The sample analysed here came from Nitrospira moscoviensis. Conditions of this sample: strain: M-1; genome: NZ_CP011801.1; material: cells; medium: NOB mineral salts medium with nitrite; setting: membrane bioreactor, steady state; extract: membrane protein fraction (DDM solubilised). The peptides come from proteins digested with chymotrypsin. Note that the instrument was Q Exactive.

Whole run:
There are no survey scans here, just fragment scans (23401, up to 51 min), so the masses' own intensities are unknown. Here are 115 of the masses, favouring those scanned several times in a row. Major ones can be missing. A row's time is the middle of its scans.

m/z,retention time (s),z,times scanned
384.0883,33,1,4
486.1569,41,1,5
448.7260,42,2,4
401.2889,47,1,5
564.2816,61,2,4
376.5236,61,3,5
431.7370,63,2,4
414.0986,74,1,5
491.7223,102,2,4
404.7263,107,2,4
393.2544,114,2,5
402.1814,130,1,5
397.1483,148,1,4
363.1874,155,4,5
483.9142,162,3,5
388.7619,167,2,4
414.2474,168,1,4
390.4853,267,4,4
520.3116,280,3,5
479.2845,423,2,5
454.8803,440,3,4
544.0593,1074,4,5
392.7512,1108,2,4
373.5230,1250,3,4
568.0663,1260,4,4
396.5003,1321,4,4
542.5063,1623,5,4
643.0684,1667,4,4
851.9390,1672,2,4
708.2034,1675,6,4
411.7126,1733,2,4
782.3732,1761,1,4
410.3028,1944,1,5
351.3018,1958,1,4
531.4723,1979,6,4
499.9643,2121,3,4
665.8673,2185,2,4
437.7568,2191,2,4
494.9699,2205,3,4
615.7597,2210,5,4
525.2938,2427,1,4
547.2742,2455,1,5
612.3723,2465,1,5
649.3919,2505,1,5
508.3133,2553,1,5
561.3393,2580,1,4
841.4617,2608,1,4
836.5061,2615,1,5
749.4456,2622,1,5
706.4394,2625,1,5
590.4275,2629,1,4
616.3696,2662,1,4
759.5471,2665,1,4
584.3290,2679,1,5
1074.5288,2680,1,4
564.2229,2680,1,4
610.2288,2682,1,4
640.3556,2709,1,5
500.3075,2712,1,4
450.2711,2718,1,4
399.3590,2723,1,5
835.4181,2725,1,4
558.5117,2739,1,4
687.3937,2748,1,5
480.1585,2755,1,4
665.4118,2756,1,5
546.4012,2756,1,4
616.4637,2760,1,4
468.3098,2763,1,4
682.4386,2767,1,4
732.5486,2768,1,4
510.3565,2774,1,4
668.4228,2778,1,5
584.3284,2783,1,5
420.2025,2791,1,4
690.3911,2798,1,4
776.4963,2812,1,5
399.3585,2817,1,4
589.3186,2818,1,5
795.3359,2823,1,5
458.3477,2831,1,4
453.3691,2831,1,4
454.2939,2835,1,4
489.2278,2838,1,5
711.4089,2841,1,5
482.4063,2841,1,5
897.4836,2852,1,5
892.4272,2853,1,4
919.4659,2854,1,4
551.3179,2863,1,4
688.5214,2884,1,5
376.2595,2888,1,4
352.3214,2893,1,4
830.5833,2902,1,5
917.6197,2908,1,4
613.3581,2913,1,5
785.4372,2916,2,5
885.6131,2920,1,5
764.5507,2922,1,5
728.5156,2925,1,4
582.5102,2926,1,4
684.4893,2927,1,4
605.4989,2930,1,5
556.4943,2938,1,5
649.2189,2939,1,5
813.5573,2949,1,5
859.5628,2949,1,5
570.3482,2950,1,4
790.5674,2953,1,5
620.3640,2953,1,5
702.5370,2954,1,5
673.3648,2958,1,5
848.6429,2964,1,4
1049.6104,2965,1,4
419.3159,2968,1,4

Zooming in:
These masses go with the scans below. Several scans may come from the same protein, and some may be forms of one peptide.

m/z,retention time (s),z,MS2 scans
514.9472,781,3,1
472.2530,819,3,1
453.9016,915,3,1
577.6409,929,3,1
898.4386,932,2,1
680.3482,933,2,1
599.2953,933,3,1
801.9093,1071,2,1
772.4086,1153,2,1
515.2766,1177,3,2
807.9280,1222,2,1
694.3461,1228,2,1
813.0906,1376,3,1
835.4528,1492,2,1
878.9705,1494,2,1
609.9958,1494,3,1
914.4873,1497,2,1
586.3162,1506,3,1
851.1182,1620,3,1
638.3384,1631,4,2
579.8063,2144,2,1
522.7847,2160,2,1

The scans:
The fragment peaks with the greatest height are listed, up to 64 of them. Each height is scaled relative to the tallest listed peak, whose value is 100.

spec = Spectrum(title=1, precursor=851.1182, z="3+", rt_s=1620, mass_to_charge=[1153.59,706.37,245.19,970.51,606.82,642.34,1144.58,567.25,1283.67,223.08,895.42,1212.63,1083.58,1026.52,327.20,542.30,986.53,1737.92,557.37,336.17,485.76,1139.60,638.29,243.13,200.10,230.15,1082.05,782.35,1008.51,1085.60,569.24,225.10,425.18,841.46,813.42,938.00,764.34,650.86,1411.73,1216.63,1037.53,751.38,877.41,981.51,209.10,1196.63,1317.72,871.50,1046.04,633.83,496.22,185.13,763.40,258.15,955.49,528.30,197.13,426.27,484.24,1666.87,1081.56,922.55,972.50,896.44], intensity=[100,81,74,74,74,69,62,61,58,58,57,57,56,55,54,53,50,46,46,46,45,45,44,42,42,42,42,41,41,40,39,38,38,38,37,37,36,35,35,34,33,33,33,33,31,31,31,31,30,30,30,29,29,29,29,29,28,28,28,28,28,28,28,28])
Marked peaks: y2+ = 245.19 | y8+ = 813.42 | y10+ = 955.49 | y11+ = 1026.52 | y12+ = 1139.60 | b8+ = 841.46 | b9+ = 970.51 | b9++ = 485.76 | b10+ = 1083.58 | b10++ = 542.30 | b11+ = 1212.63 | b11++ = 606.82 | b12+ = 1283.67 | b12++ = 642.34 | b13+ = 1411.73 | b13++ = 706.37 | b16+ = 1666.87 | b17+ = 1737.92 | b18++ = 938.00 | b19++ = 981.51 | b20++ = 1046.04 | b21++ = 1081.56 | b23++ = 1153.59 | y11-H2O+ = 1008.51 | b12-NH3++ = 633.83 | b19-H2O++ = 972.50 | b20-NH3++ = 1037.53 | b23-H2O++ = 1144.58 | internal-LA = 185.13 | internal-AQ = 200.10 | internal-AH = 209.10 | internal-HS = 225.10 | internal-TK = 230.15 | internal-EL = 243.13 | internal-SGL = 258.15 | internal-LAAA = 327.20 | internal-AHSE = 425.18 | b21++ M+1 = 1082.05
Call: AATKQRNAELEAQLAAAHSEASGLL isolated at M+1
How sure: 0.99
Next best: nothing close
Protein: Putative Outer membrane protein, OmpA/MotB family (NITMOv2_0198, A0A0K2G6R5)

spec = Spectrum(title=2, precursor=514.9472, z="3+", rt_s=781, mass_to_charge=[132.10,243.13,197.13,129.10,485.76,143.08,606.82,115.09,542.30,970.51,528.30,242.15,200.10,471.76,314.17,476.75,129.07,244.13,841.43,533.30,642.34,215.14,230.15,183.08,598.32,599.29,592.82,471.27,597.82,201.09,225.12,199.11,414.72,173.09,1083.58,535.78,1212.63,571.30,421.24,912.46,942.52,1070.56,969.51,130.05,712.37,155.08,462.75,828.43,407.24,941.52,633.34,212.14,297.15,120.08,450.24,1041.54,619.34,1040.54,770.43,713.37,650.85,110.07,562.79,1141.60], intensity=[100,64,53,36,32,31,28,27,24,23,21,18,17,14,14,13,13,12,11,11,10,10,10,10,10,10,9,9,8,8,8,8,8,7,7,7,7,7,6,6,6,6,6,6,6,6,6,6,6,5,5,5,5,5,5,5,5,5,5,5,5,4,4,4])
Marked peaks: y1+ = 132.10 | b2+ = 143.08 | b3+ = 244.13 | b7+ = 770.43 | b8++ = 421.24 | b9+ = 970.51 | b9++ = 485.76 | b10+ = 1083.58 | b10++ = 542.30 | b11+ = 1212.63 | b11++ = 606.82 | b12++ = 642.34 | y2-H2O+ = 242.15 | y2-NH3+ = 243.13 | y3-NH3+ = 314.17 | b9-H2O++ = 476.75 | b10-H2O++ = 533.30 | b11-H2O++ = 597.82 | b11-NH3++ = 598.32 | b12-H2O++ = 633.34 | a2+ = 115.09 | a9+ = 942.52 | internal-AT-H2O = 155.08 | internal-AT = 173.09 | internal-AE-H2O = 183.08 | internal-AQ = 200.10 | internal-AE = 201.09 | internal-TK-H2O = 212.14 | internal-TK = 230.15
Call: AATKQRNAELEAQL
How sure: 0.99
Next best: nothing close
Protein: Putative Outer membrane protein, OmpA/MotB family (NITMOv2_0198, A0A0K2G6R5)

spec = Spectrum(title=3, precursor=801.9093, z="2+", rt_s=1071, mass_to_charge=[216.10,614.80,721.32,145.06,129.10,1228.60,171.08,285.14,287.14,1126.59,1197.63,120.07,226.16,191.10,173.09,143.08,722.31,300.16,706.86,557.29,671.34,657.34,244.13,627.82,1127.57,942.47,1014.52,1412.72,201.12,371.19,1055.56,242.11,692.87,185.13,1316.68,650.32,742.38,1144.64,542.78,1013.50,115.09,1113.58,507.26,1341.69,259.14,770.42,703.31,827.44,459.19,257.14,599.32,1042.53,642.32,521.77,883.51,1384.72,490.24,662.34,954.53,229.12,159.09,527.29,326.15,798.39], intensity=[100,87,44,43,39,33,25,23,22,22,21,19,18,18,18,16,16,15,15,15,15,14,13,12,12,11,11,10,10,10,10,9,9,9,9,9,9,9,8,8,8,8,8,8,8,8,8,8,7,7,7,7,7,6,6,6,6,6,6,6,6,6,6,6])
Marked peaks: y1+ = 120.07 | y2+ = 191.10 | y11+ = 1144.64 | y13+ = 1316.68 | b2+ = 145.06 | b3+ = 216.10 | b4+ = 287.14 | b6+ = 459.19 | b11+ = 1042.53 | b11++ = 521.77 | b12+ = 1113.58 | b12++ = 557.29 | b13+ = 1228.60 | b13++ = 614.80 | b14+ = 1341.69 | b14++ = 671.34 | b15+ = 1412.72 | b15++ = 706.86 | b16++ = 742.38 | y2-H2O+ = 173.09 | y3-H2O+ = 244.13 | y9-H2O+ = 883.51 | b5-H2O+ = 326.15 | b14-H2O++ = 662.34 | a4+ = 259.14 | a15+ = 1384.72 | internal-AA-CO = 115.09 | internal-AA = 143.08 | internal-LA = 185.13 | internal-DL-CO = 201.12 | internal-DL = 229.12 | internal-ADL = 300.16 | internal-LAAD = 371.19
Call: SGAAGDKDRLAADLAAT
How sure: 0.99
Next best: nothing close
Protein: Putative Outer membrane protein, OmpA/MotB family (NITMOv2_0198, A0A0K2G6R5)

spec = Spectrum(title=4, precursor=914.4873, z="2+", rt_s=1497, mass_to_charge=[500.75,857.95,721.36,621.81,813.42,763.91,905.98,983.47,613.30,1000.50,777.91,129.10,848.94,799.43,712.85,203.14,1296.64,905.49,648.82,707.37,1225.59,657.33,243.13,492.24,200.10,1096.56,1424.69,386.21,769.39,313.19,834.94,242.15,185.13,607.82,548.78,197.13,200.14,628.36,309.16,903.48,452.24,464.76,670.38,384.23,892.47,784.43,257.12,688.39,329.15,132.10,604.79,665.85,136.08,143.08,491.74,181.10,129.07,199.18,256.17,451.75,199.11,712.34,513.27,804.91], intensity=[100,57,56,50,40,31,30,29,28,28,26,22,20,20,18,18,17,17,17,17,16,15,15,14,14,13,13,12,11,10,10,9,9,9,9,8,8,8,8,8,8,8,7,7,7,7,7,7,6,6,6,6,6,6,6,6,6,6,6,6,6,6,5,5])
Marked peaks: y1+ = 132.10 | y2+ = 203.14 | b4+ = 386.21 | b6+ = 670.38 | b7+ = 784.43 | b9+ = 1000.50 | b9++ = 500.75 | b11++ = 621.81 | b12++ = 657.33 | b13++ = 721.36 | b14++ = 777.91 | b15++ = 813.42 | b16++ = 848.94 | y2-H2O+ = 185.13 | y3-H2O+ = 256.17 | b9-NH3+ = 983.47 | b9-H2O++ = 491.74 | b9-NH3++ = 492.24 | b10-NH3+ = 1096.56 | b10-NH3++ = 548.78 | b11-NH3+ = 1225.59 | b11-NH3++ = 613.30 | b12-NH3+ = 1296.64 | b12-NH3++ = 648.82 | b13-NH3+ = 1424.69 | b13-NH3++ = 712.85 | b14-NH3++ = 769.39 | b15-NH3++ = 804.91 | precursor-H2O++ = 905.49 | precursor-NH3++ = 905.98 | internal-AA = 143.08 | internal-AQ = 200.10 | internal-QL = 242.15 | internal-LE = 243.13 | internal-AQL = 313.19 | internal-EAQ = 329.15 | internal-AQLA = 384.23
Call: ASARQRNTDLEAQLAAL
How sure: 0.99
Next best: nothing close
Protein: Putative Outer membrane protein, OmpA/MotB family (NITMOv2_0198, A0A0K2G6R5)

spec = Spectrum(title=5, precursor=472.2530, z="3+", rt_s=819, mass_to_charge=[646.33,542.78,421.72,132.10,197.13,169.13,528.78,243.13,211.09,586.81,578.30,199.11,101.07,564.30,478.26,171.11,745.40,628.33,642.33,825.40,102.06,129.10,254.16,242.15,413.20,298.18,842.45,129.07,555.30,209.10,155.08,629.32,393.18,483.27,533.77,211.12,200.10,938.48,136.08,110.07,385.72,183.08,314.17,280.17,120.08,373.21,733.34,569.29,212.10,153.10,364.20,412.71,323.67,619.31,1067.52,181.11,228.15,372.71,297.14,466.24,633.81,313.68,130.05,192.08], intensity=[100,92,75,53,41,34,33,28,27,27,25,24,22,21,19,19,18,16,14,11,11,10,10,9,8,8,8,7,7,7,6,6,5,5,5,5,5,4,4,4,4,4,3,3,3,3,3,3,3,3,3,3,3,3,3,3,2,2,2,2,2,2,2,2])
Marked peaks: y1+ = 132.10 | b2+ = 228.15 | b5++ = 313.68 | b6++ = 364.20 | b7++ = 421.72 | b8++ = 478.26 | b9++ = 542.78 | b10++ = 578.30 | b11++ = 642.33 | y2-H2O+ = 242.15 | y2-NH3+ = 243.13 | y3-NH3+ = 314.17 | b2-NH3+ = 211.12 | b7-NH3+ = 825.40 | b7-H2O++ = 412.71 | b7-NH3++ = 413.20 | b8-NH3+ = 938.48 | b9-NH3+ = 1067.52 | b9-H2O++ = 533.77 | b10-H2O++ = 569.29 | b11-NH3++ = 633.81 | precursor-H2O+++ = 466.24 | internal-AQ = 200.10 | Q immonium = 101.07 | E immonium = 102.06
Call: ARQRNTDLEAQL
How sure: 0.99
Next best: nothing close
Protein: Putative Outer membrane protein, OmpA/MotB family (NITMOv2_0198, A0A0K2G6R5)

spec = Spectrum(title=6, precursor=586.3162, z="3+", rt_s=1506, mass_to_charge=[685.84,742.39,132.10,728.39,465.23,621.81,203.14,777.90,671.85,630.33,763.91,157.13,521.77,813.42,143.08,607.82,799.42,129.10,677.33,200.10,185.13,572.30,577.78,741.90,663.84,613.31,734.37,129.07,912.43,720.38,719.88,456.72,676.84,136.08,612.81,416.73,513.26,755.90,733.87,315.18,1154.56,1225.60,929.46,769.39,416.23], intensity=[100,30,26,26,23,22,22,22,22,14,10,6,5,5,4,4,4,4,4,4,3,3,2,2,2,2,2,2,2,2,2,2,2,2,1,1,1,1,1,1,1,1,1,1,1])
Compared with scan 4, this peptide measures about 71.03 Da lighter. Shared peaks include scan 4's y1+ and y2+. Moved by the same mass, divided by the ion's charge: scan 4's b4+ to 315.18 (b3+ here), b9+ to 929.46 (b8+ here), b9++ to 465.23 (b8++ here), b12++ to 621.81 (b11++ here), b13++ to 685.84 (b12++ here).
Marked peaks: y1+ = 132.10 | y2+ = 203.14 | b3+ = 315.18 | b8+ = 929.46 | b8++ = 465.23 | b9++ = 521.77 | b11++ = 621.81 | b12++ = 685.84 | b13++ = 742.39 | b14++ = 777.90 | b15++ = 813.42 | y2-H2O+ = 185.13 | b8-NH3+ = 912.43 | b8-NH3++ = 456.72 | b9-NH3++ = 513.26 | b10-NH3+ = 1154.56 | b10-NH3++ = 577.78 | b11-NH3+ = 1225.60 | b11-H2O++ = 612.81 | b11-NH3++ = 613.31 | b12-H2O++ = 676.84 | b12-NH3++ = 677.33 | b13-NH3++ = 733.87 | b14-NH3++ = 769.39 | internal-AA = 143.08 | internal-AQ = 200.10 | b13-NH3++ M+1 = 734.37
Call: SARQRNTDLEAQLAAL
How sure: 0.99
Next best: nothing close
Protein: Putative Outer membrane protein, OmpA/MotB family (NITMOv2_0198, A0A0K2G6R5)

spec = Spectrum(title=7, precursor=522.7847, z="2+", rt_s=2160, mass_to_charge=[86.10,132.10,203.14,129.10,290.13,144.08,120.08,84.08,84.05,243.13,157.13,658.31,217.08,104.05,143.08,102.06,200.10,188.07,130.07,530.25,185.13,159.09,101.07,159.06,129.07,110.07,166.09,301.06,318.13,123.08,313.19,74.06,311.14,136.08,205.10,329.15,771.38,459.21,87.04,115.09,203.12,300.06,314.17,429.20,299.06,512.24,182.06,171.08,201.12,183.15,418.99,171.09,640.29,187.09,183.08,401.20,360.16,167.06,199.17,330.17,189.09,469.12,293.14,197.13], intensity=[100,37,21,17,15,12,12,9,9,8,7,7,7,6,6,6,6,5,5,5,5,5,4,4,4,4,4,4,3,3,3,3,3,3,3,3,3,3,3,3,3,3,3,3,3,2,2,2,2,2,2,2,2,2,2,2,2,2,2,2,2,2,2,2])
Against scan 6, this peptide measures about 712.37 Da lighter. Shared peaks include scan 6's y1+ and y2+. Shifted by that mass: that scan's b8+ to 217.08 (b2+ here).
Marked peaks: y1+ = 132.10 | y2+ = 203.14 | b2+ = 217.08 | b3+ = 330.17 | b4+ = 459.21 | b5+ = 530.25 | b6+ = 658.31 | b7+ = 771.38 | y2-H2O+ = 185.13 | b5-H2O+ = 512.24 | b6-H2O+ = 640.29 | a1+ = 74.06 | a2+ = 189.09 | internal-AA-CO = 115.09 | internal-AA = 143.08 | internal-AQ = 200.10 | internal-LE = 243.13 | internal-EAQ-H2O = 311.14 | internal-AQL = 313.19 | internal-LEA = 314.17 | internal-EAQ = 329.15 | internal-DLEA = 429.20 | E-H2O immonium = 84.05 | L/I immonium = 86.10 | Q immonium = 101.07 | E immonium = 102.06
Call: TDLEAQLAAL
How sure: 0.99
Next best: nothing close
Protein: Putative Outer membrane protein, OmpA/MotB family (NITMOv2_0198, A0A0K2G6R5)

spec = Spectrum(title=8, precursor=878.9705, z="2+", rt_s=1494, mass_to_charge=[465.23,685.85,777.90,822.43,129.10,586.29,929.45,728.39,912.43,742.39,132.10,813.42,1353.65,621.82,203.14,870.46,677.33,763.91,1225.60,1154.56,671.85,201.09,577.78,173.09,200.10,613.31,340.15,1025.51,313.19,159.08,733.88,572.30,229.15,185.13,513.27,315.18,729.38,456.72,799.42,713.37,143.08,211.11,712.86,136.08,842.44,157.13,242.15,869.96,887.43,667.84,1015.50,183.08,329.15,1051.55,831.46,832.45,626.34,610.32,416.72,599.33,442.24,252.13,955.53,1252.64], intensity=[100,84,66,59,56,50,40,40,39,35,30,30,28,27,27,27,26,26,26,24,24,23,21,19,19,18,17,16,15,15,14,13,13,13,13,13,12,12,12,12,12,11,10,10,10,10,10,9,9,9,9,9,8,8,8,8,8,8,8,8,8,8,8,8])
Same neutral mass as scan 6, at another charge and at about the same time. Shared peaks include that scan's b8++, b11++, b12++, b13++, b14++, b15++, y1+ and y2+.
Marked peaks: y1+ = 132.10 | y2+ = 203.14 | b2+ = 159.08 | b3+ = 315.18 | b5+ = 599.33 | b6+ = 713.37 | b8+ = 929.45 | b8++ = 465.23 | b10++ = 586.29 | b11++ = 621.82 | b12++ = 685.85 | b13++ = 742.39 | b14++ = 777.90 | b15++ = 813.42 | y2-H2O+ = 185.13 | b8-NH3+ = 912.43 | b8-NH3++ = 456.72 | b9-NH3+ = 1025.51 | b10-NH3+ = 1154.56 | b10-NH3++ = 577.78 | b11-NH3+ = 1225.60 | b11-NH3++ = 613.31 | b12-NH3+ = 1353.65 | b12-NH3++ = 677.33 | b13-NH3++ = 733.88 | precursor-H2O++ = 869.96 | precursor-NH3++ = 870.46 | internal-AA = 143.08 | internal-EA-CO = 173.09 | internal-EA-H2O = 183.08 | internal-AQ = 200.10 | internal-EA = 201.09 | internal-QL = 242.15 | internal-AQL = 313.19 | internal-EAQ = 329.15
Call: SARQRNTDLEAQLAAL
How sure: 0.99
Next best: nothing close
Protein: Putative Outer membrane protein, OmpA/MotB family (NITMOv2_0198, A0A0K2G6R5)

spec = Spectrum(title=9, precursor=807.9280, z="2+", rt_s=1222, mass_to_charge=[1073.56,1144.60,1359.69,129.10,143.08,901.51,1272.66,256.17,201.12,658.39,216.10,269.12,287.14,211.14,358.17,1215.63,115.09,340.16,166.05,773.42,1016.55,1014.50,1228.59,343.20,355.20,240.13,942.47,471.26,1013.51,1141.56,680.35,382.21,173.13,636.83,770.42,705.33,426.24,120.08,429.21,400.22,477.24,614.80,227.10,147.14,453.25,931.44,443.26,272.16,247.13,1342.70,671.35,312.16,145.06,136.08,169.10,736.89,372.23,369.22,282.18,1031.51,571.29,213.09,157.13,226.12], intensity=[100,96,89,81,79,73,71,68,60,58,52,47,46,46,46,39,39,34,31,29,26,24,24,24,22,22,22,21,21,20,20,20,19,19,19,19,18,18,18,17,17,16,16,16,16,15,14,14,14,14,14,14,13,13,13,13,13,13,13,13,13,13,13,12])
Marked peaks: y2+ = 247.13 | y6+ = 658.39 | y7+ = 773.42 | y8+ = 901.51 | y9+ = 1016.55 | y10+ = 1073.56 | y11+ = 1144.60 | y12+ = 1215.63 | y13+ = 1272.66 | y13++ = 636.83 | y14+ = 1359.69 | y14++ = 680.35 | y15++ = 736.89 | b2+ = 143.08 | b3+ = 256.17 | b4+ = 343.20 | b5+ = 400.22 | b6+ = 471.26 | y14-H2O++ = 671.35 | b5-H2O+ = 382.21 | b6-H2O+ = 453.25 | a2+ = 115.09 | a5+ = 372.23 | a6+ = 443.26 | internal-SG = 145.06 | internal-LS-CO = 173.13 | internal-LS = 201.12 | internal-SGA = 216.10 | internal-ALS = 272.16 | internal-SGAA = 287.14
Call: AALSGAAGDKDRLAADL
How sure: 0.99
Next best: nothing close
Protein: Putative Outer membrane protein, OmpA/MotB family (NITMOv2_0198, A0A0K2G6R5)

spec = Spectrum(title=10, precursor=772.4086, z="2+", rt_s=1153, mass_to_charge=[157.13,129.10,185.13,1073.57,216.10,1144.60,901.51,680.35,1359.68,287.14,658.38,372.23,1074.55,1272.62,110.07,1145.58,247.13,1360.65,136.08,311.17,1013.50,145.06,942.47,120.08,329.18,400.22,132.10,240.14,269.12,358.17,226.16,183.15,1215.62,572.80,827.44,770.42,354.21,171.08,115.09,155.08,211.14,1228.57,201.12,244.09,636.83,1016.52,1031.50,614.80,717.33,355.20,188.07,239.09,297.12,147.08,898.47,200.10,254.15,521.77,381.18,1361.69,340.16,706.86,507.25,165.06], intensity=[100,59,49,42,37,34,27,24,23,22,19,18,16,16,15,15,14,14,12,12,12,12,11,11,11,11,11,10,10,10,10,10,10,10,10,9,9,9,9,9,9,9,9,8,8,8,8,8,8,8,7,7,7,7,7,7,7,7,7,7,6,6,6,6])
Compared with scan 9, the neutral mass is about 71.04 Da lighter. The peaks in common include scan 9's y8+, y9+, y10+, y11+, y12+, y13++, y14+ and y14++. Moved by the same mass: scan 9's b3+ to 185.13 (b2+ here), b5+ to 329.18 (b4+ here), b6+ to 400.22 (b5+ here).
Marked peaks: y1+ = 132.10 | y2+ = 247.13 | y6+ = 658.38 | y8+ = 901.51 | y9+ = 1016.52 | y10+ = 1073.57 | y11+ = 1144.60 | y11++ = 572.80 | y12+ = 1215.62 | y13++ = 636.83 | y14+ = 1359.68 | y14++ = 680.35 | b2+ = 185.13 | b4+ = 329.18 | b5+ = 400.22 | b11++ = 521.77 | b15++ = 706.86 | b3-H2O+ = 254.15 | b4-H2O+ = 311.17 | a2+ = 157.13 | a5+ = 372.23 | internal-SG = 145.06 | internal-GAA = 200.10 | internal-LS = 201.12 | internal-SGA = 216.10 | internal-AGD = 244.09 | internal-SGAA = 287.14
Call: ALSGAAGDKDRLAADL
How sure: 0.99
Next best: nothing close
Protein: Putative Outer membrane protein, OmpA/MotB family (NITMOv2_0198, A0A0K2G6R5)

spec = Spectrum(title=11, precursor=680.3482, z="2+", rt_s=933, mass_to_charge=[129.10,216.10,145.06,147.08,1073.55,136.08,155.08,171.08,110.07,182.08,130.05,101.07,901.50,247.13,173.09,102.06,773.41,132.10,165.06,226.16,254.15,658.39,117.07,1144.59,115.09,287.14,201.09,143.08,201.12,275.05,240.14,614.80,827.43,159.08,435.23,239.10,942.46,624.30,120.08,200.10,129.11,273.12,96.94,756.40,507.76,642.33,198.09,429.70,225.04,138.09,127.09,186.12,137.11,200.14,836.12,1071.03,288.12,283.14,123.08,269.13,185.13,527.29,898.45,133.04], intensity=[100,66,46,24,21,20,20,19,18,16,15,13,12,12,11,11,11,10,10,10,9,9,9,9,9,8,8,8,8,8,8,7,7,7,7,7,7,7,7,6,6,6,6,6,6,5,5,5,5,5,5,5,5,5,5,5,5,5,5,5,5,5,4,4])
Relative to scan 10, this peptide measures about 184.12 Da lighter. Recurring here: that scan's y1+, y2+, y6+, y8+, y10+ and y11+. Moved by the same mass, divided by the ion's charge: scan 10's b4+ to 145.06 (b2+ here), b5+ to 216.10 (b3+ here), b11++ to 429.70 (b9++ here), b15++ to 614.80 (b13++ here).
Marked peaks: y1+ = 132.10 | y2+ = 247.13 | y6+ = 658.39 | y7+ = 773.41 | y8+ = 901.50 | y10+ = 1073.55 | y11+ = 1144.59 | b2+ = 145.06 | b3+ = 216.10 | b4+ = 287.14 | b9++ = 429.70 | b13++ = 614.80 | y7-NH3+ = 756.40 | b3-H2O+ = 198.09 | b4-H2O+ = 269.13 | a2+ = 117.07 | internal-GAA = 200.10 | R immonium = 129.11
Call: SGAAGDKDRLAADL
How sure: 0.99
Next best: nothing close
Protein: Putative Outer membrane protein, OmpA/MotB family (NITMOv2_0198, A0A0K2G6R5)

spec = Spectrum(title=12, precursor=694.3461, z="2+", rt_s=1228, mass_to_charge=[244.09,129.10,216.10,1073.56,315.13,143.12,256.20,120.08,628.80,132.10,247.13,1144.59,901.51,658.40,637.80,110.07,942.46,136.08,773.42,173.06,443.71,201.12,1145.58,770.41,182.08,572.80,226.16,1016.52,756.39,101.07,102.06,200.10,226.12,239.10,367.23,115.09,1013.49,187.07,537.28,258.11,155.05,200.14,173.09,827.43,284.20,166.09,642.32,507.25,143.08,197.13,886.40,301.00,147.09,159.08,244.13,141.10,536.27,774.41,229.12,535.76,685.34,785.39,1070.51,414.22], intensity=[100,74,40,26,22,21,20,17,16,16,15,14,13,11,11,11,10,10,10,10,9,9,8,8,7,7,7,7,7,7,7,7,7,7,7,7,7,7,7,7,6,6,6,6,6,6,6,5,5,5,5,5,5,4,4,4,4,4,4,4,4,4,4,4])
Against scan 11, the neutral mass is about 28.00 Da heavier. The peaks in common include that scan's y1+, y2+, y6+, y7+, y8+, y10+ and y11+. Shifted by that mass, divided by the ion's charge: that scan's b2+ to 173.06, b3+ to 244.09, b4+ to 315.13, b9++ to 443.71, b13++ to 628.80.
Marked peaks: y1+ = 132.10 | y2+ = 247.13 | y6+ = 658.40 | y7+ = 773.42 | y8+ = 901.51 | y9+ = 1016.52 | y10+ = 1073.56 | y10++ = 537.28 | y11+ = 1144.59 | y11++ = 572.80 | b2+ = 173.06 | b3+ = 244.09 | b4+ = 315.13 | b9+ = 886.40 | b9++ = 443.71 | b11+ = 1070.51 | b11++ = 535.76 | b13++ = 628.80 | y2-H2O+ = 229.12 | y7-NH3+ = 756.39 | b2-H2O+ = 155.05 | a3+ = 216.10 | precursor-H2O++ = 685.34 | internal-AA-CO = 115.09 | internal-AA = 143.08 | internal-AD-CO = 159.08 | internal-AD = 187.07 | internal-GAA = 200.10 | internal-DK = 244.13 | internal-AAD = 258.11 | b11++ M+1 = 536.27
Call: [+27.9949]-SGAAGDKDRLAADL
How sure: 0.90
Next best: nothing close
Protein: Putative Outer membrane protein, OmpA/MotB family (NITMOv2_0198, A0A0K2G6R5)

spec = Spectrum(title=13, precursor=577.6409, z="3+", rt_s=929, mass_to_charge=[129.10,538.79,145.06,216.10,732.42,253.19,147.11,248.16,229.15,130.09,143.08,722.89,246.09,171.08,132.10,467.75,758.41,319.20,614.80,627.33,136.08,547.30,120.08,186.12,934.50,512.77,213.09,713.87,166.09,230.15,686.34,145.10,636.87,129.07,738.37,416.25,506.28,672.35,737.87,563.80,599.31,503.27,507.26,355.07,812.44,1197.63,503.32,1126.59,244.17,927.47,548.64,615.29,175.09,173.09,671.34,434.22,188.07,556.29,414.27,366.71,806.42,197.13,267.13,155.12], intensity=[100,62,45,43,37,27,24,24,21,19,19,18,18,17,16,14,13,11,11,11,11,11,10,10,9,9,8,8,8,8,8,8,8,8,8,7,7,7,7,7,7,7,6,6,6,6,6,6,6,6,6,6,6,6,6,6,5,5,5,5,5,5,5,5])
Relative to scan 3, the neutral mass is about 128.10 Da heavier. Recurring here: scan 3's b2+, b3+, b13++ and b14++. Moved by the same mass: scan 3's y1+ to 248.16 (y2+ here), y2+ to 319.20 (y3+ here).
Marked peaks: y1+ = 147.11 | y2+ = 248.16 | y3+ = 319.20 | y5+ = 503.32 | y12++ = 636.87 | y14++ = 722.89 | y15++ = 758.41 | b2+ = 145.06 | b3+ = 216.10 | b13++ = 614.80 | b14++ = 671.34 | y1-H2O+ = 129.10 | y1-NH3+ = 130.09 | y2-H2O+ = 230.15 | y7-NH3+ = 672.35 | b11-H2O++ = 512.77
Call: SGAAGDKDRLAADLAATK
How sure: 0.99
Next best: nothing close
Protein: Putative Outer membrane protein, OmpA/MotB family (NITMOv2_0198, A0A0K2G6R5)

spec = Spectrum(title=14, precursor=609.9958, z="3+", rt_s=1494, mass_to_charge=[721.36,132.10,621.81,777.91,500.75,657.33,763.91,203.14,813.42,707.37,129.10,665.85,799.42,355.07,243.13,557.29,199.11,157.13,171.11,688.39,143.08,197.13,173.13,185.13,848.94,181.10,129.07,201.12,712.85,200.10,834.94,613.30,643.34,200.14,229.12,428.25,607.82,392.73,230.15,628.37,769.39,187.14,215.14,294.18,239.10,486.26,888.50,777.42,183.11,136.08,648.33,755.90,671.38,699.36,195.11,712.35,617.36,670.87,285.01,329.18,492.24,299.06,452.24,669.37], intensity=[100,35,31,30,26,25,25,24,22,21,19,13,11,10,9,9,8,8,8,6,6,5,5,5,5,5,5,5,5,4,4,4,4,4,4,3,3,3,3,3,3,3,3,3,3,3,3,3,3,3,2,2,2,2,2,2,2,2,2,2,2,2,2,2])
The same neutral mass as scan 4, at another charge and at about the same time. Shared peaks include that scan's b11++, b12++, b13++, b14++, b15++, b16++, y1+ and y2+.
Marked peaks: y1+ = 132.10 | y2+ = 203.14 | b9++ = 500.75 | b10++ = 557.29 | b11++ = 621.81 | b12++ = 657.33 | b13++ = 721.36 | b14++ = 777.91 | b15++ = 813.42 | b16++ = 848.94 | y2-H2O+ = 185.13 | b9-NH3++ = 492.24 | b11-NH3++ = 613.30 | b12-H2O++ = 648.33 | b13-H2O++ = 712.35 | b13-NH3++ = 712.85 | b14-NH3++ = 769.39 | internal-AA = 143.08 | internal-AQ = 200.10 | internal-DL-CO = 201.12 | internal-LE-CO = 215.14 | internal-DL = 229.12 | internal-LE = 243.13
Call: ASARQRNTDLEAQLAAL
How sure: 0.99
Next best: nothing close
Protein: Putative Outer membrane protein, OmpA/MotB family (NITMOv2_0198, A0A0K2G6R5)

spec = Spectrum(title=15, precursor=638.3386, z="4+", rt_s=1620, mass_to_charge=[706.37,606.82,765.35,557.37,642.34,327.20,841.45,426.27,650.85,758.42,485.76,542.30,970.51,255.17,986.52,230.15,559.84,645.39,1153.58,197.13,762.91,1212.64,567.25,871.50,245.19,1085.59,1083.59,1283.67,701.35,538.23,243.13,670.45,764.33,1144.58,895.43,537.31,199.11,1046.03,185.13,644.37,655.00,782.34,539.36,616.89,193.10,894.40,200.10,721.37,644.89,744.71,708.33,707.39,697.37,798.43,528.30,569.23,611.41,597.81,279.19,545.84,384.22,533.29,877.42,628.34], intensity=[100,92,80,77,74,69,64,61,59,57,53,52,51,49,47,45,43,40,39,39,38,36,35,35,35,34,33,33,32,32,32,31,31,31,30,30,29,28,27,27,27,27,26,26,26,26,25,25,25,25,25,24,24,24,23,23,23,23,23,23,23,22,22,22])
Relative to scan 2, the neutral mass is about 1007.51 Da heavier. Recurring here: scan 2's b9+, b9++, b10+, b10++, b11+, b11++ and b12++.
Marked peaks: y2+ = 245.19 | b9+ = 970.51 | b9++ = 485.76 | b10+ = 1083.59 | b10++ = 542.30 | b11+ = 1212.64 | b11++ = 606.82 | b12+ = 1283.67 | b12++ = 642.34 | b13++ = 706.37 | b14++ = 762.91 | b15++ = 798.43 | b20++ = 1046.03 | b21+++ = 721.37 | b23++ = 1153.58 | b11-H2O++ = 597.81 | b13-H2O++ = 697.37 | b23-H2O++ = 1144.58 | internal-LAAA = 327.20
Call: AATKQRNAELEAQLAAAHSEASGLL
How sure: 0.90
Next best: nothing close
Protein: Putative Outer membrane protein, OmpA/MotB family (NITMOv2_0198, A0A0K2G6R5)

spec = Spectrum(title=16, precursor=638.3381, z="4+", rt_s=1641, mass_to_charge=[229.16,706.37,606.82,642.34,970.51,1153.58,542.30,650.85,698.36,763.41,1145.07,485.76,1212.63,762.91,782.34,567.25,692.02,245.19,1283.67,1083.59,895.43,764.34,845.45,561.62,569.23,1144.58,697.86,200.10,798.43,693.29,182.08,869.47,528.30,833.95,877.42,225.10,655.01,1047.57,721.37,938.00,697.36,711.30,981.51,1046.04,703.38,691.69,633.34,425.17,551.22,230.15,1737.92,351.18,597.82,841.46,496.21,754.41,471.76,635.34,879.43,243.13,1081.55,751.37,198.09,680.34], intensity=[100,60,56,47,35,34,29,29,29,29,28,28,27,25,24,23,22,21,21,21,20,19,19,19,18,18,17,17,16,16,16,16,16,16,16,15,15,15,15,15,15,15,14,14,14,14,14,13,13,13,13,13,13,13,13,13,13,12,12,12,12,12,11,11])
The same precursor as scan 15 and at about the same time. The peaks in common include scan 15's b12++, b13++, b14++, b15++, b20++, b21+++, b23++ and y2+.
Marked peaks: y2+ = 245.19 | b8+ = 841.46 | b9+ = 970.51 | b9++ = 485.76 | b10+ = 1083.59 | b10++ = 542.30 | b11+ = 1212.63 | b11++ = 606.82 | b12+ = 1283.67 | b12++ = 642.34 | b13++ = 706.37 | b14++ = 762.91 | b15++ = 798.43 | b16++ = 833.95 | b17+ = 1737.92 | b17++ = 869.47 | b18++ = 938.00 | b19++ = 981.51 | b20++ = 1046.04 | b21++ = 1081.55 | b21+++ = 721.37 | b23++ = 1153.58 | b11-H2O++ = 597.82 | b12-H2O++ = 633.34 | b13-H2O++ = 697.36 | b13-NH3++ = 697.86 | b14-NH3++ = 754.41 | b23-H2O++ = 1144.58 | b23-NH3++ = 1145.07 | internal-AQ = 200.10 | internal-HS = 225.10 | internal-TK = 230.15 | internal-EL = 243.13 | internal-AAAH = 351.18 | b14++ M+1 = 763.41
Call: AATKQRNAELEAQLAAAHSEASGLL
How sure: 0.99
Next best: nothing close
Protein: Putative Outer membrane protein, OmpA/MotB family (NITMOv2_0198, A0A0K2G6R5)

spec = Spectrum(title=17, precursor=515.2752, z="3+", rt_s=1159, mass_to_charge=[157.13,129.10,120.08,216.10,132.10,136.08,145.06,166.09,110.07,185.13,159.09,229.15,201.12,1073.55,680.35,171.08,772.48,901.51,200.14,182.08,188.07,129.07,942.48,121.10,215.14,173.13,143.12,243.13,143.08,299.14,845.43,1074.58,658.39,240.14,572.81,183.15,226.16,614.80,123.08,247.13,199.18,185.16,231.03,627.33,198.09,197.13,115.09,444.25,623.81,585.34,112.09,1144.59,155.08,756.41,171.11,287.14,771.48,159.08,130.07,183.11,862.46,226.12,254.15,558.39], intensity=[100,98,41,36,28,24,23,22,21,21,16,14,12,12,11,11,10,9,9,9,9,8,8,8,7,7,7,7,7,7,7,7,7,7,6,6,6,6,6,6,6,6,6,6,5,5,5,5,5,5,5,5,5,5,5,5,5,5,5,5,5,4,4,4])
Same neutral mass as scan 10, in a different charge state and at about the same time. Recurring here: scan 10's y1+, y2+, y6+, y8+, y10+, y11+, y11++ and y14++.
Marked peaks: y1+ = 132.10 | y2+ = 247.13 | y6+ = 658.39 | y8+ = 901.51 | y10+ = 1073.55 | y11+ = 1144.59 | y11++ = 572.81 | y14++ = 680.35 | b2+ = 185.13 | b3-H2O+ = 254.15 | a2+ = 157.13 | internal-SGA-H2O = 198.09 | internal-SGA = 216.10 | internal-SGAA = 287.14 | R-NH3 immonium = 112.09
Call: ALSGAAGDKDRLAADL
How sure: 0.90
Next best: nothing close
Protein: Putative Outer membrane protein, OmpA/MotB family (NITMOv2_0198, A0A0K2G6R5)

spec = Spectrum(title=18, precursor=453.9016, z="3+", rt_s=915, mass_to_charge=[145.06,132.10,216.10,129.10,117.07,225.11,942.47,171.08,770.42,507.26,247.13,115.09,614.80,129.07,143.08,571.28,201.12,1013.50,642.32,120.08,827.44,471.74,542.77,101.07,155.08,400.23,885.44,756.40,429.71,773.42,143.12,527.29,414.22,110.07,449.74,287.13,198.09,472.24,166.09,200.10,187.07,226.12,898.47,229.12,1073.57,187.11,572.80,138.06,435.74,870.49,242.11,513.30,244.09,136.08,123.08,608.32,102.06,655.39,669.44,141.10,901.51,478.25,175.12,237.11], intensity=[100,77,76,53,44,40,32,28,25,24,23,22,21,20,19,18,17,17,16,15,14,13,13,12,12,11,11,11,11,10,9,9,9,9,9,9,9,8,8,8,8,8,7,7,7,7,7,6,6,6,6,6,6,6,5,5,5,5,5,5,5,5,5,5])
The same neutral mass as scan 11, in a different charge state and at about the same time. The peaks in common include scan 11's b4+, b9++, b13++, y1+, y2+, y7+, y8+ and y10+.
Marked peaks: y1+ = 132.10 | y2+ = 247.13 | y7+ = 773.42 | y8+ = 901.51 | y10+ = 1073.57 | y11++ = 572.80 | y12++ = 608.32 | b2+ = 145.06 | b3+ = 216.10 | b4+ = 287.13 | b9++ = 429.71 | b13++ = 614.80 | y2-H2O+ = 229.12 | b3-H2O+ = 198.09 | a2+ = 117.07 | internal-GA-CO = 101.07 | internal-AA-CO = 115.09 | internal-GA = 129.07 | internal-AA = 143.08 | internal-AD = 187.07 | internal-GAA = 200.10 | internal-AGD = 244.09
Call: SGAAGDKDRLAADL
How sure: 0.99
Next best: nothing close
Protein: Putative Outer membrane protein, OmpA/MotB family (NITMOv2_0198, A0A0K2G6R5)

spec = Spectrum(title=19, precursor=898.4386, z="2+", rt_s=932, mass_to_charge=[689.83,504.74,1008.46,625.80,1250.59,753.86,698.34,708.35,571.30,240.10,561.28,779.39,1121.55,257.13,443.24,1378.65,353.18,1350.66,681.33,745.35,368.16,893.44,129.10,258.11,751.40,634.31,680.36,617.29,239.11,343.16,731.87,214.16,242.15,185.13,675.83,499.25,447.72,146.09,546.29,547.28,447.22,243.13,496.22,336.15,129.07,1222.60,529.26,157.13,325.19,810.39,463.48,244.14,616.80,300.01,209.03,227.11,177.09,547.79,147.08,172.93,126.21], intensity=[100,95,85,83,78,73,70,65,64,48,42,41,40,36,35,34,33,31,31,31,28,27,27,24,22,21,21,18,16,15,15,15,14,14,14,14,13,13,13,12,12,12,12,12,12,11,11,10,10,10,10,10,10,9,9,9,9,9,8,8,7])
Marked peaks: y2+ = 177.09 | y5+ = 546.29 | b2+ = 244.14 | b4+ = 443.24 | b5+ = 571.30 | b6+ = 708.35 | b7+ = 779.39 | b8+ = 893.44 | b8++ = 447.22 | b9+ = 1008.46 | b9++ = 504.74 | b10+ = 1121.55 | b10++ = 561.28 | b11+ = 1250.59 | b11++ = 625.80 | b12+ = 1378.65 | b12++ = 689.83 | b13++ = 753.86 | b14++ = 810.39 | y5-NH3+ = 529.26 | b2-NH3+ = 227.11 | b9-NH3++ = 496.22 | b11-H2O++ = 616.80 | b11-NH3++ = 617.29 | b12-NH3++ = 681.33 | b13-NH3++ = 745.35 | a6+ = 680.36 | a7+ = 751.40 | a11+ = 1222.60 | a12+ = 1350.66 | internal-LA-CO = 157.13 | internal-LA = 185.13 | internal-QL-CO = 214.16 | internal-EQ-H2O = 240.10 | internal-QL = 242.15 | internal-LE = 243.13 | internal-QQ = 257.13 | internal-EQ = 258.11 | internal-NDL = 343.16 | internal-LEQQ = 499.25 | b8++ M+1 = 447.72
Call: SRAQQHANDLEQQLAS
How sure: 0.99
Next best: nothing close
Protein: Putative Outer membrane protein, OmpA/MotB family (NITMOv2_0198, A0A0K2G6R5)

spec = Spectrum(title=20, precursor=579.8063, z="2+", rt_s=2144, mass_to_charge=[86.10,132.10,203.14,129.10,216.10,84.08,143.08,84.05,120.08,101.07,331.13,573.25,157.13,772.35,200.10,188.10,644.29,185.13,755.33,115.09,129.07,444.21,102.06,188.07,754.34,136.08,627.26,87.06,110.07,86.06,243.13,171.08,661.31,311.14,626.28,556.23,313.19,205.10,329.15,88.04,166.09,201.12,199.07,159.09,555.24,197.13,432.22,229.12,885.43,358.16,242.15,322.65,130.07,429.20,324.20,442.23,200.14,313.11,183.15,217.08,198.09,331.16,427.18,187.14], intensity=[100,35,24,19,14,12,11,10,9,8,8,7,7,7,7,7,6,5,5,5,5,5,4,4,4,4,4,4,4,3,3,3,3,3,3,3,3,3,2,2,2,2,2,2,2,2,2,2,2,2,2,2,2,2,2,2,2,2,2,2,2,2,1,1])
Relative to scan 7, the neutral mass is about 114.04 Da heavier. Recurring here: scan 7's y1+ and y2+. Moved by the same mass: scan 7's b2+ to 331.13 (b3+ here), b3+ to 444.21 (b4+ here), b4+ to 573.25 (b5+ here), b5+ to 644.29 (b6+ here), b6+ to 772.35 (b7+ here).
Marked peaks: y1+ = 132.10 | y2+ = 203.14 | b2+ = 216.10 | b3+ = 331.13 | b4+ = 444.21 | b5+ = 573.25 | b6+ = 644.29 | b7+ = 772.35 | b8+ = 885.43 | y2-H2O+ = 185.13 | b2-H2O+ = 198.09 | b2-NH3+ = 199.07 | b3-H2O+ = 313.11 | b4-NH3+ = 427.18 | b5-H2O+ = 555.24 | b5-NH3+ = 556.23 | b6-H2O+ = 626.28 | b6-NH3+ = 627.26 | b7-H2O+ = 754.34 | b7-NH3+ = 755.33 | a1+ = 87.06 | a2+ = 188.10 | internal-AA-CO = 115.09 | internal-AA = 143.08 | internal-AQ = 200.10 | internal-DL-CO = 201.12 | internal-TD = 217.08 | internal-DL = 229.12 | internal-QL = 242.15 | internal-LE = 243.13 | internal-EAQ-H2O = 311.14 | internal-AQL = 313.19 | internal-EAQ = 329.15 | internal-DLE = 358.16 | internal-DLEA = 429.20 | internal-LEAQ = 442.23 | E-H2O immonium = 84.05 | L/I immonium = 86.10 | D immonium = 88.04 | Q immonium = 101.07 | E immonium = 102.06
Call: NTDLEAQLAAL
How sure: 0.99
Next best: nothing close
Protein: Putative Outer membrane protein, OmpA/MotB family (NITMOv2_0198, A0A0K2G6R5)

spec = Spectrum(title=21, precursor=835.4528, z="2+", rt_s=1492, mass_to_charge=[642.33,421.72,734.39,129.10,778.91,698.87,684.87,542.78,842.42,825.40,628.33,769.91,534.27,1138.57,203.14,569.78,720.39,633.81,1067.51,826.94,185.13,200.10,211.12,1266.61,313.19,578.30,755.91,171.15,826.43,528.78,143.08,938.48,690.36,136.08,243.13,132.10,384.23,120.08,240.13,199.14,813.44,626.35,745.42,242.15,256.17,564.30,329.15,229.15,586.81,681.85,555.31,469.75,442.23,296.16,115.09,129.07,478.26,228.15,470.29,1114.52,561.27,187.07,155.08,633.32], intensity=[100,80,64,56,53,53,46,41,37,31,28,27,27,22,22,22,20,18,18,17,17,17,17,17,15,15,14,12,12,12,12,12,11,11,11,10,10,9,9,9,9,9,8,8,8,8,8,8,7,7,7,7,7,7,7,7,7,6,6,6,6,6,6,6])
Compared with scan 8, the neutral mass is about 87.04 Da lighter. Recurring here: scan 8's y1+ and y2+. Moved by the same mass, divided by the ion's charge: that scan's b3+ to 228.15 (b2+ here), b8+ to 842.42 (b7+ here), b8++ to 421.72 (b7++ here), b10++ to 542.78 (b9++ here), b11++ to 578.30 (b10++ here).
Marked peaks: y1+ = 132.10 | y2+ = 203.14 | b2+ = 228.15 | b5+ = 626.35 | b7+ = 842.42 | b7++ = 421.72 | b8++ = 478.26 | b9++ = 542.78 | b10++ = 578.30 | b11++ = 642.33 | b12++ = 698.87 | b13++ = 734.39 | b14++ = 769.91 | y2-H2O+ = 185.13 | y3-H2O+ = 256.17 | b2-NH3+ = 211.12 | b7-NH3+ = 825.40 | b8-NH3+ = 938.48 | b8-NH3++ = 469.75 | b9-NH3++ = 534.27 | b10-NH3+ = 1138.57 | b10-NH3++ = 569.78 | b11-NH3+ = 1266.61 | b11-H2O++ = 633.32 | b11-NH3++ = 633.81 | b12-NH3++ = 690.36 | precursor-NH3++ = 826.94 | internal-AA-CO = 115.09 | internal-AA = 143.08 | internal-AQ = 200.10 | internal-QL = 242.15 | internal-LE = 243.13 | internal-AQL = 313.19 | internal-EAQ = 329.15 | internal-AQLA = 384.23 | internal-LEAQ = 442.23 | internal-RQRN = 555.31
Call: ARQRNTDLEAQLAAL
How sure: 0.99
Next best: nothing close
Protein: Putative Outer membrane protein, OmpA/MotB family (NITMOv2_0198, A0A0K2G6R5)

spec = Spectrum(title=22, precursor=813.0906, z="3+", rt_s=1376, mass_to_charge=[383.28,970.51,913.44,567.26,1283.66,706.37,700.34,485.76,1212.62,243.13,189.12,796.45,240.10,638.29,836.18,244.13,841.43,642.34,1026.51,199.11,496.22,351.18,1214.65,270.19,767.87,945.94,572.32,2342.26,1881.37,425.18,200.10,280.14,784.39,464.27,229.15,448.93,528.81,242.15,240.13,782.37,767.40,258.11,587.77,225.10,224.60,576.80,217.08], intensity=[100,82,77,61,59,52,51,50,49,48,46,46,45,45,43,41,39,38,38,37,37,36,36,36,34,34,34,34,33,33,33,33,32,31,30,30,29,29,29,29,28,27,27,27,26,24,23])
Compared with scan 16, this peptide measures about 113.07 Da lighter. Recurring here: scan 16's b9+, b9++, b11+, b12+, b12++ and b13++.
Marked peaks: y2+ = 189.12 | y7+ = 700.34 | y10+ = 913.44 | y11+ = 1026.51 | b3+ = 244.13 | b9+ = 970.51 | b9++ = 485.76 | b11+ = 1212.62 | b12+ = 1283.66 | b12++ = 642.34 | b13++ = 706.37 | internal-AAH = 280.14 | internal-AAAH = 351.18 | internal-AHSE = 425.18
Call: AATKQRNAELEAQLAAAHSEASGL
How sure: 0.90
Next best: nothing close
Protein: Putative Outer membrane protein, OmpA/MotB family (NITMOv2_0198, A0A0K2G6R5)

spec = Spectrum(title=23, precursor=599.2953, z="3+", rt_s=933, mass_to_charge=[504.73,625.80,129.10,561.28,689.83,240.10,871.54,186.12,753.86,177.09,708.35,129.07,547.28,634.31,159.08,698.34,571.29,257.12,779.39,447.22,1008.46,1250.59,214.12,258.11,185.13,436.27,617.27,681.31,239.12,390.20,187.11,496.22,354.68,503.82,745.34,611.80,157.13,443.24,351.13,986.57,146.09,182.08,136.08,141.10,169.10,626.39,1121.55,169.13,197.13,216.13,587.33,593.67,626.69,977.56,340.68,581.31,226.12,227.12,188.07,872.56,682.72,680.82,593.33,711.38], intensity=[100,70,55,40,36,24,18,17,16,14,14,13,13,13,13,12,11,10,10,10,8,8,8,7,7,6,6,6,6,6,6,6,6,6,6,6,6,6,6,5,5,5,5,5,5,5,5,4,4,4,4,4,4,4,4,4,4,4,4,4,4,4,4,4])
The same neutral mass as scan 19, at another charge and at about the same time. Shared peaks include scan 19's b9++, b10+, b10++, b11+, b11++, b12++, b13++ and y2+.
Marked peaks: y2+ = 177.09 | b4+ = 443.24 | b5+ = 571.29 | b6+ = 708.35 | b6++ = 354.68 | b7+ = 779.39 | b7++ = 390.20 | b8++ = 447.22 | b9+ = 1008.46 | b9++ = 504.73 | b10+ = 1121.55 | b10++ = 561.28 | b11+ = 1250.59 | b11++ = 625.80 | b12++ = 689.83 | b13++ = 753.86 | y2-H2O+ = 159.08 | b2-NH3+ = 227.12 | b9-NH3++ = 496.22 | b12-H2O++ = 680.82 | b12-NH3++ = 681.31 | b13-NH3++ = 745.34 | internal-LA-CO = 157.13 | internal-LA = 185.13 | internal-EQ-H2O = 240.10 | internal-QQ = 257.12 | internal-EQ = 258.11
Call: SRAQQHANDLEQQLAS
How sure: 0.99
Next best: nothing close
Protein: Putative Outer membrane protein, OmpA/MotB family (NITMOv2_0198, A0A0K2G6R5)

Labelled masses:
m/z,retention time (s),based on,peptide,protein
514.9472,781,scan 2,AATKQRNAELEAQL,"Putative Outer membrane protein, OmpA/MotB family (A0A0K2G6R5)"
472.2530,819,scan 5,ARQRNTDLEAQL,"Putative Outer membrane protein, OmpA/MotB family (A0A0K2G6R5)"
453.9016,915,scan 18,SGAAGDKDRLAADL,"Putative Outer membrane protein, OmpA/MotB family (A0A0K2G6R5)"
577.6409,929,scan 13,SGAAGDKDRLAADLAATK,"Putative Outer membrane protein, OmpA/MotB family (A0A0K2G6R5)"
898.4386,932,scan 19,SRAQQHANDLEQQLAS,"Putative Outer membrane protein, OmpA/MotB family (A0A0K2G6R5)"
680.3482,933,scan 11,SGAAGDKDRLAADL,"Putative Outer membrane protein, OmpA/MotB family (A0A0K2G6R5)"
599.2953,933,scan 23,SRAQQHANDLEQQLAS,"Putative Outer membrane protein, OmpA/MotB family (A0A0K2G6R5)"
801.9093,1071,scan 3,SGAAGDKDRLAADLAAT,"Putative Outer membrane protein, OmpA/MotB family (A0A0K2G6R5)"
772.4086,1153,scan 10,ALSGAAGDKDRLAADL,"Putative Outer membrane protein, OmpA/MotB family (A0A0K2G6R5)"
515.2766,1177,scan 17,ALSGAAGDKDRLAADL,"Putative Outer membrane protein, OmpA/MotB family (A0A0K2G6R5)"
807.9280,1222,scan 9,AALSGAAGDKDRLAADL,"Putative Outer membrane protein, OmpA/MotB family (A0A0K2G6R5)"
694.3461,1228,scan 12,[+27.9949]-SGAAGDKDRLAADL,"Putative Outer membrane protein, OmpA/MotB family (A0A0K2G6R5)"
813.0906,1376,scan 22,AATKQRNAELEAQLAAAHSEASGL,"Putative Outer membrane protein, OmpA/MotB family (A0A0K2G6R5)"
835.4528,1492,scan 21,ARQRNTDLEAQLAAL,"Putative Outer membrane protein, OmpA/MotB family (A0A0K2G6R5)"
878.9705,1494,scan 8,SARQRNTDLEAQLAAL,"Putative Outer membrane protein, OmpA/MotB family (A0A0K2G6R5)"
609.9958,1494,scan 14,ASARQRNTDLEAQLAAL,"Putative Outer membrane protein, OmpA/MotB family (A0A0K2G6R5)"
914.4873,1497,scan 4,ASARQRNTDLEAQLAAL,"Putative Outer membrane protein, OmpA/MotB family (A0A0K2G6R5)"
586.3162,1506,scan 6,SARQRNTDLEAQLAAL,"Putative Outer membrane protein, OmpA/MotB family (A0A0K2G6R5)"
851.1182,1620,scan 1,AATKQRNAELEAQLAAAHSEASGLL isolated at M+1,"Putative Outer membrane protein, OmpA/MotB family (A0A0K2G6R5)"
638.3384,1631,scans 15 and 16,AATKQRNAELEAQLAAAHSEASGLL,"Putative Outer membrane protein, OmpA/MotB family (A0A0K2G6R5)"
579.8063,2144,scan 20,NTDLEAQLAAL,"Putative Outer membrane protein, OmpA/MotB family (A0A0K2G6R5)"
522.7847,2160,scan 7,TDLEAQLAAL,"Putative Outer membrane protein, OmpA/MotB family (A0A0K2G6R5)"

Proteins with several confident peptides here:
- Scans 1, 2, 3, 4, 5, 6, 7, 8, 9, 10, 11, 12, 13, 14, 15, 16, 17, 18, 19, 20, 21, 22 and 23: 15 peptides of Putative Outer membrane protein, OmpA/MotB family (NITMOv2_0198, A0A0K2G6R5). These scans cover residues 121-190 of its 415 residues.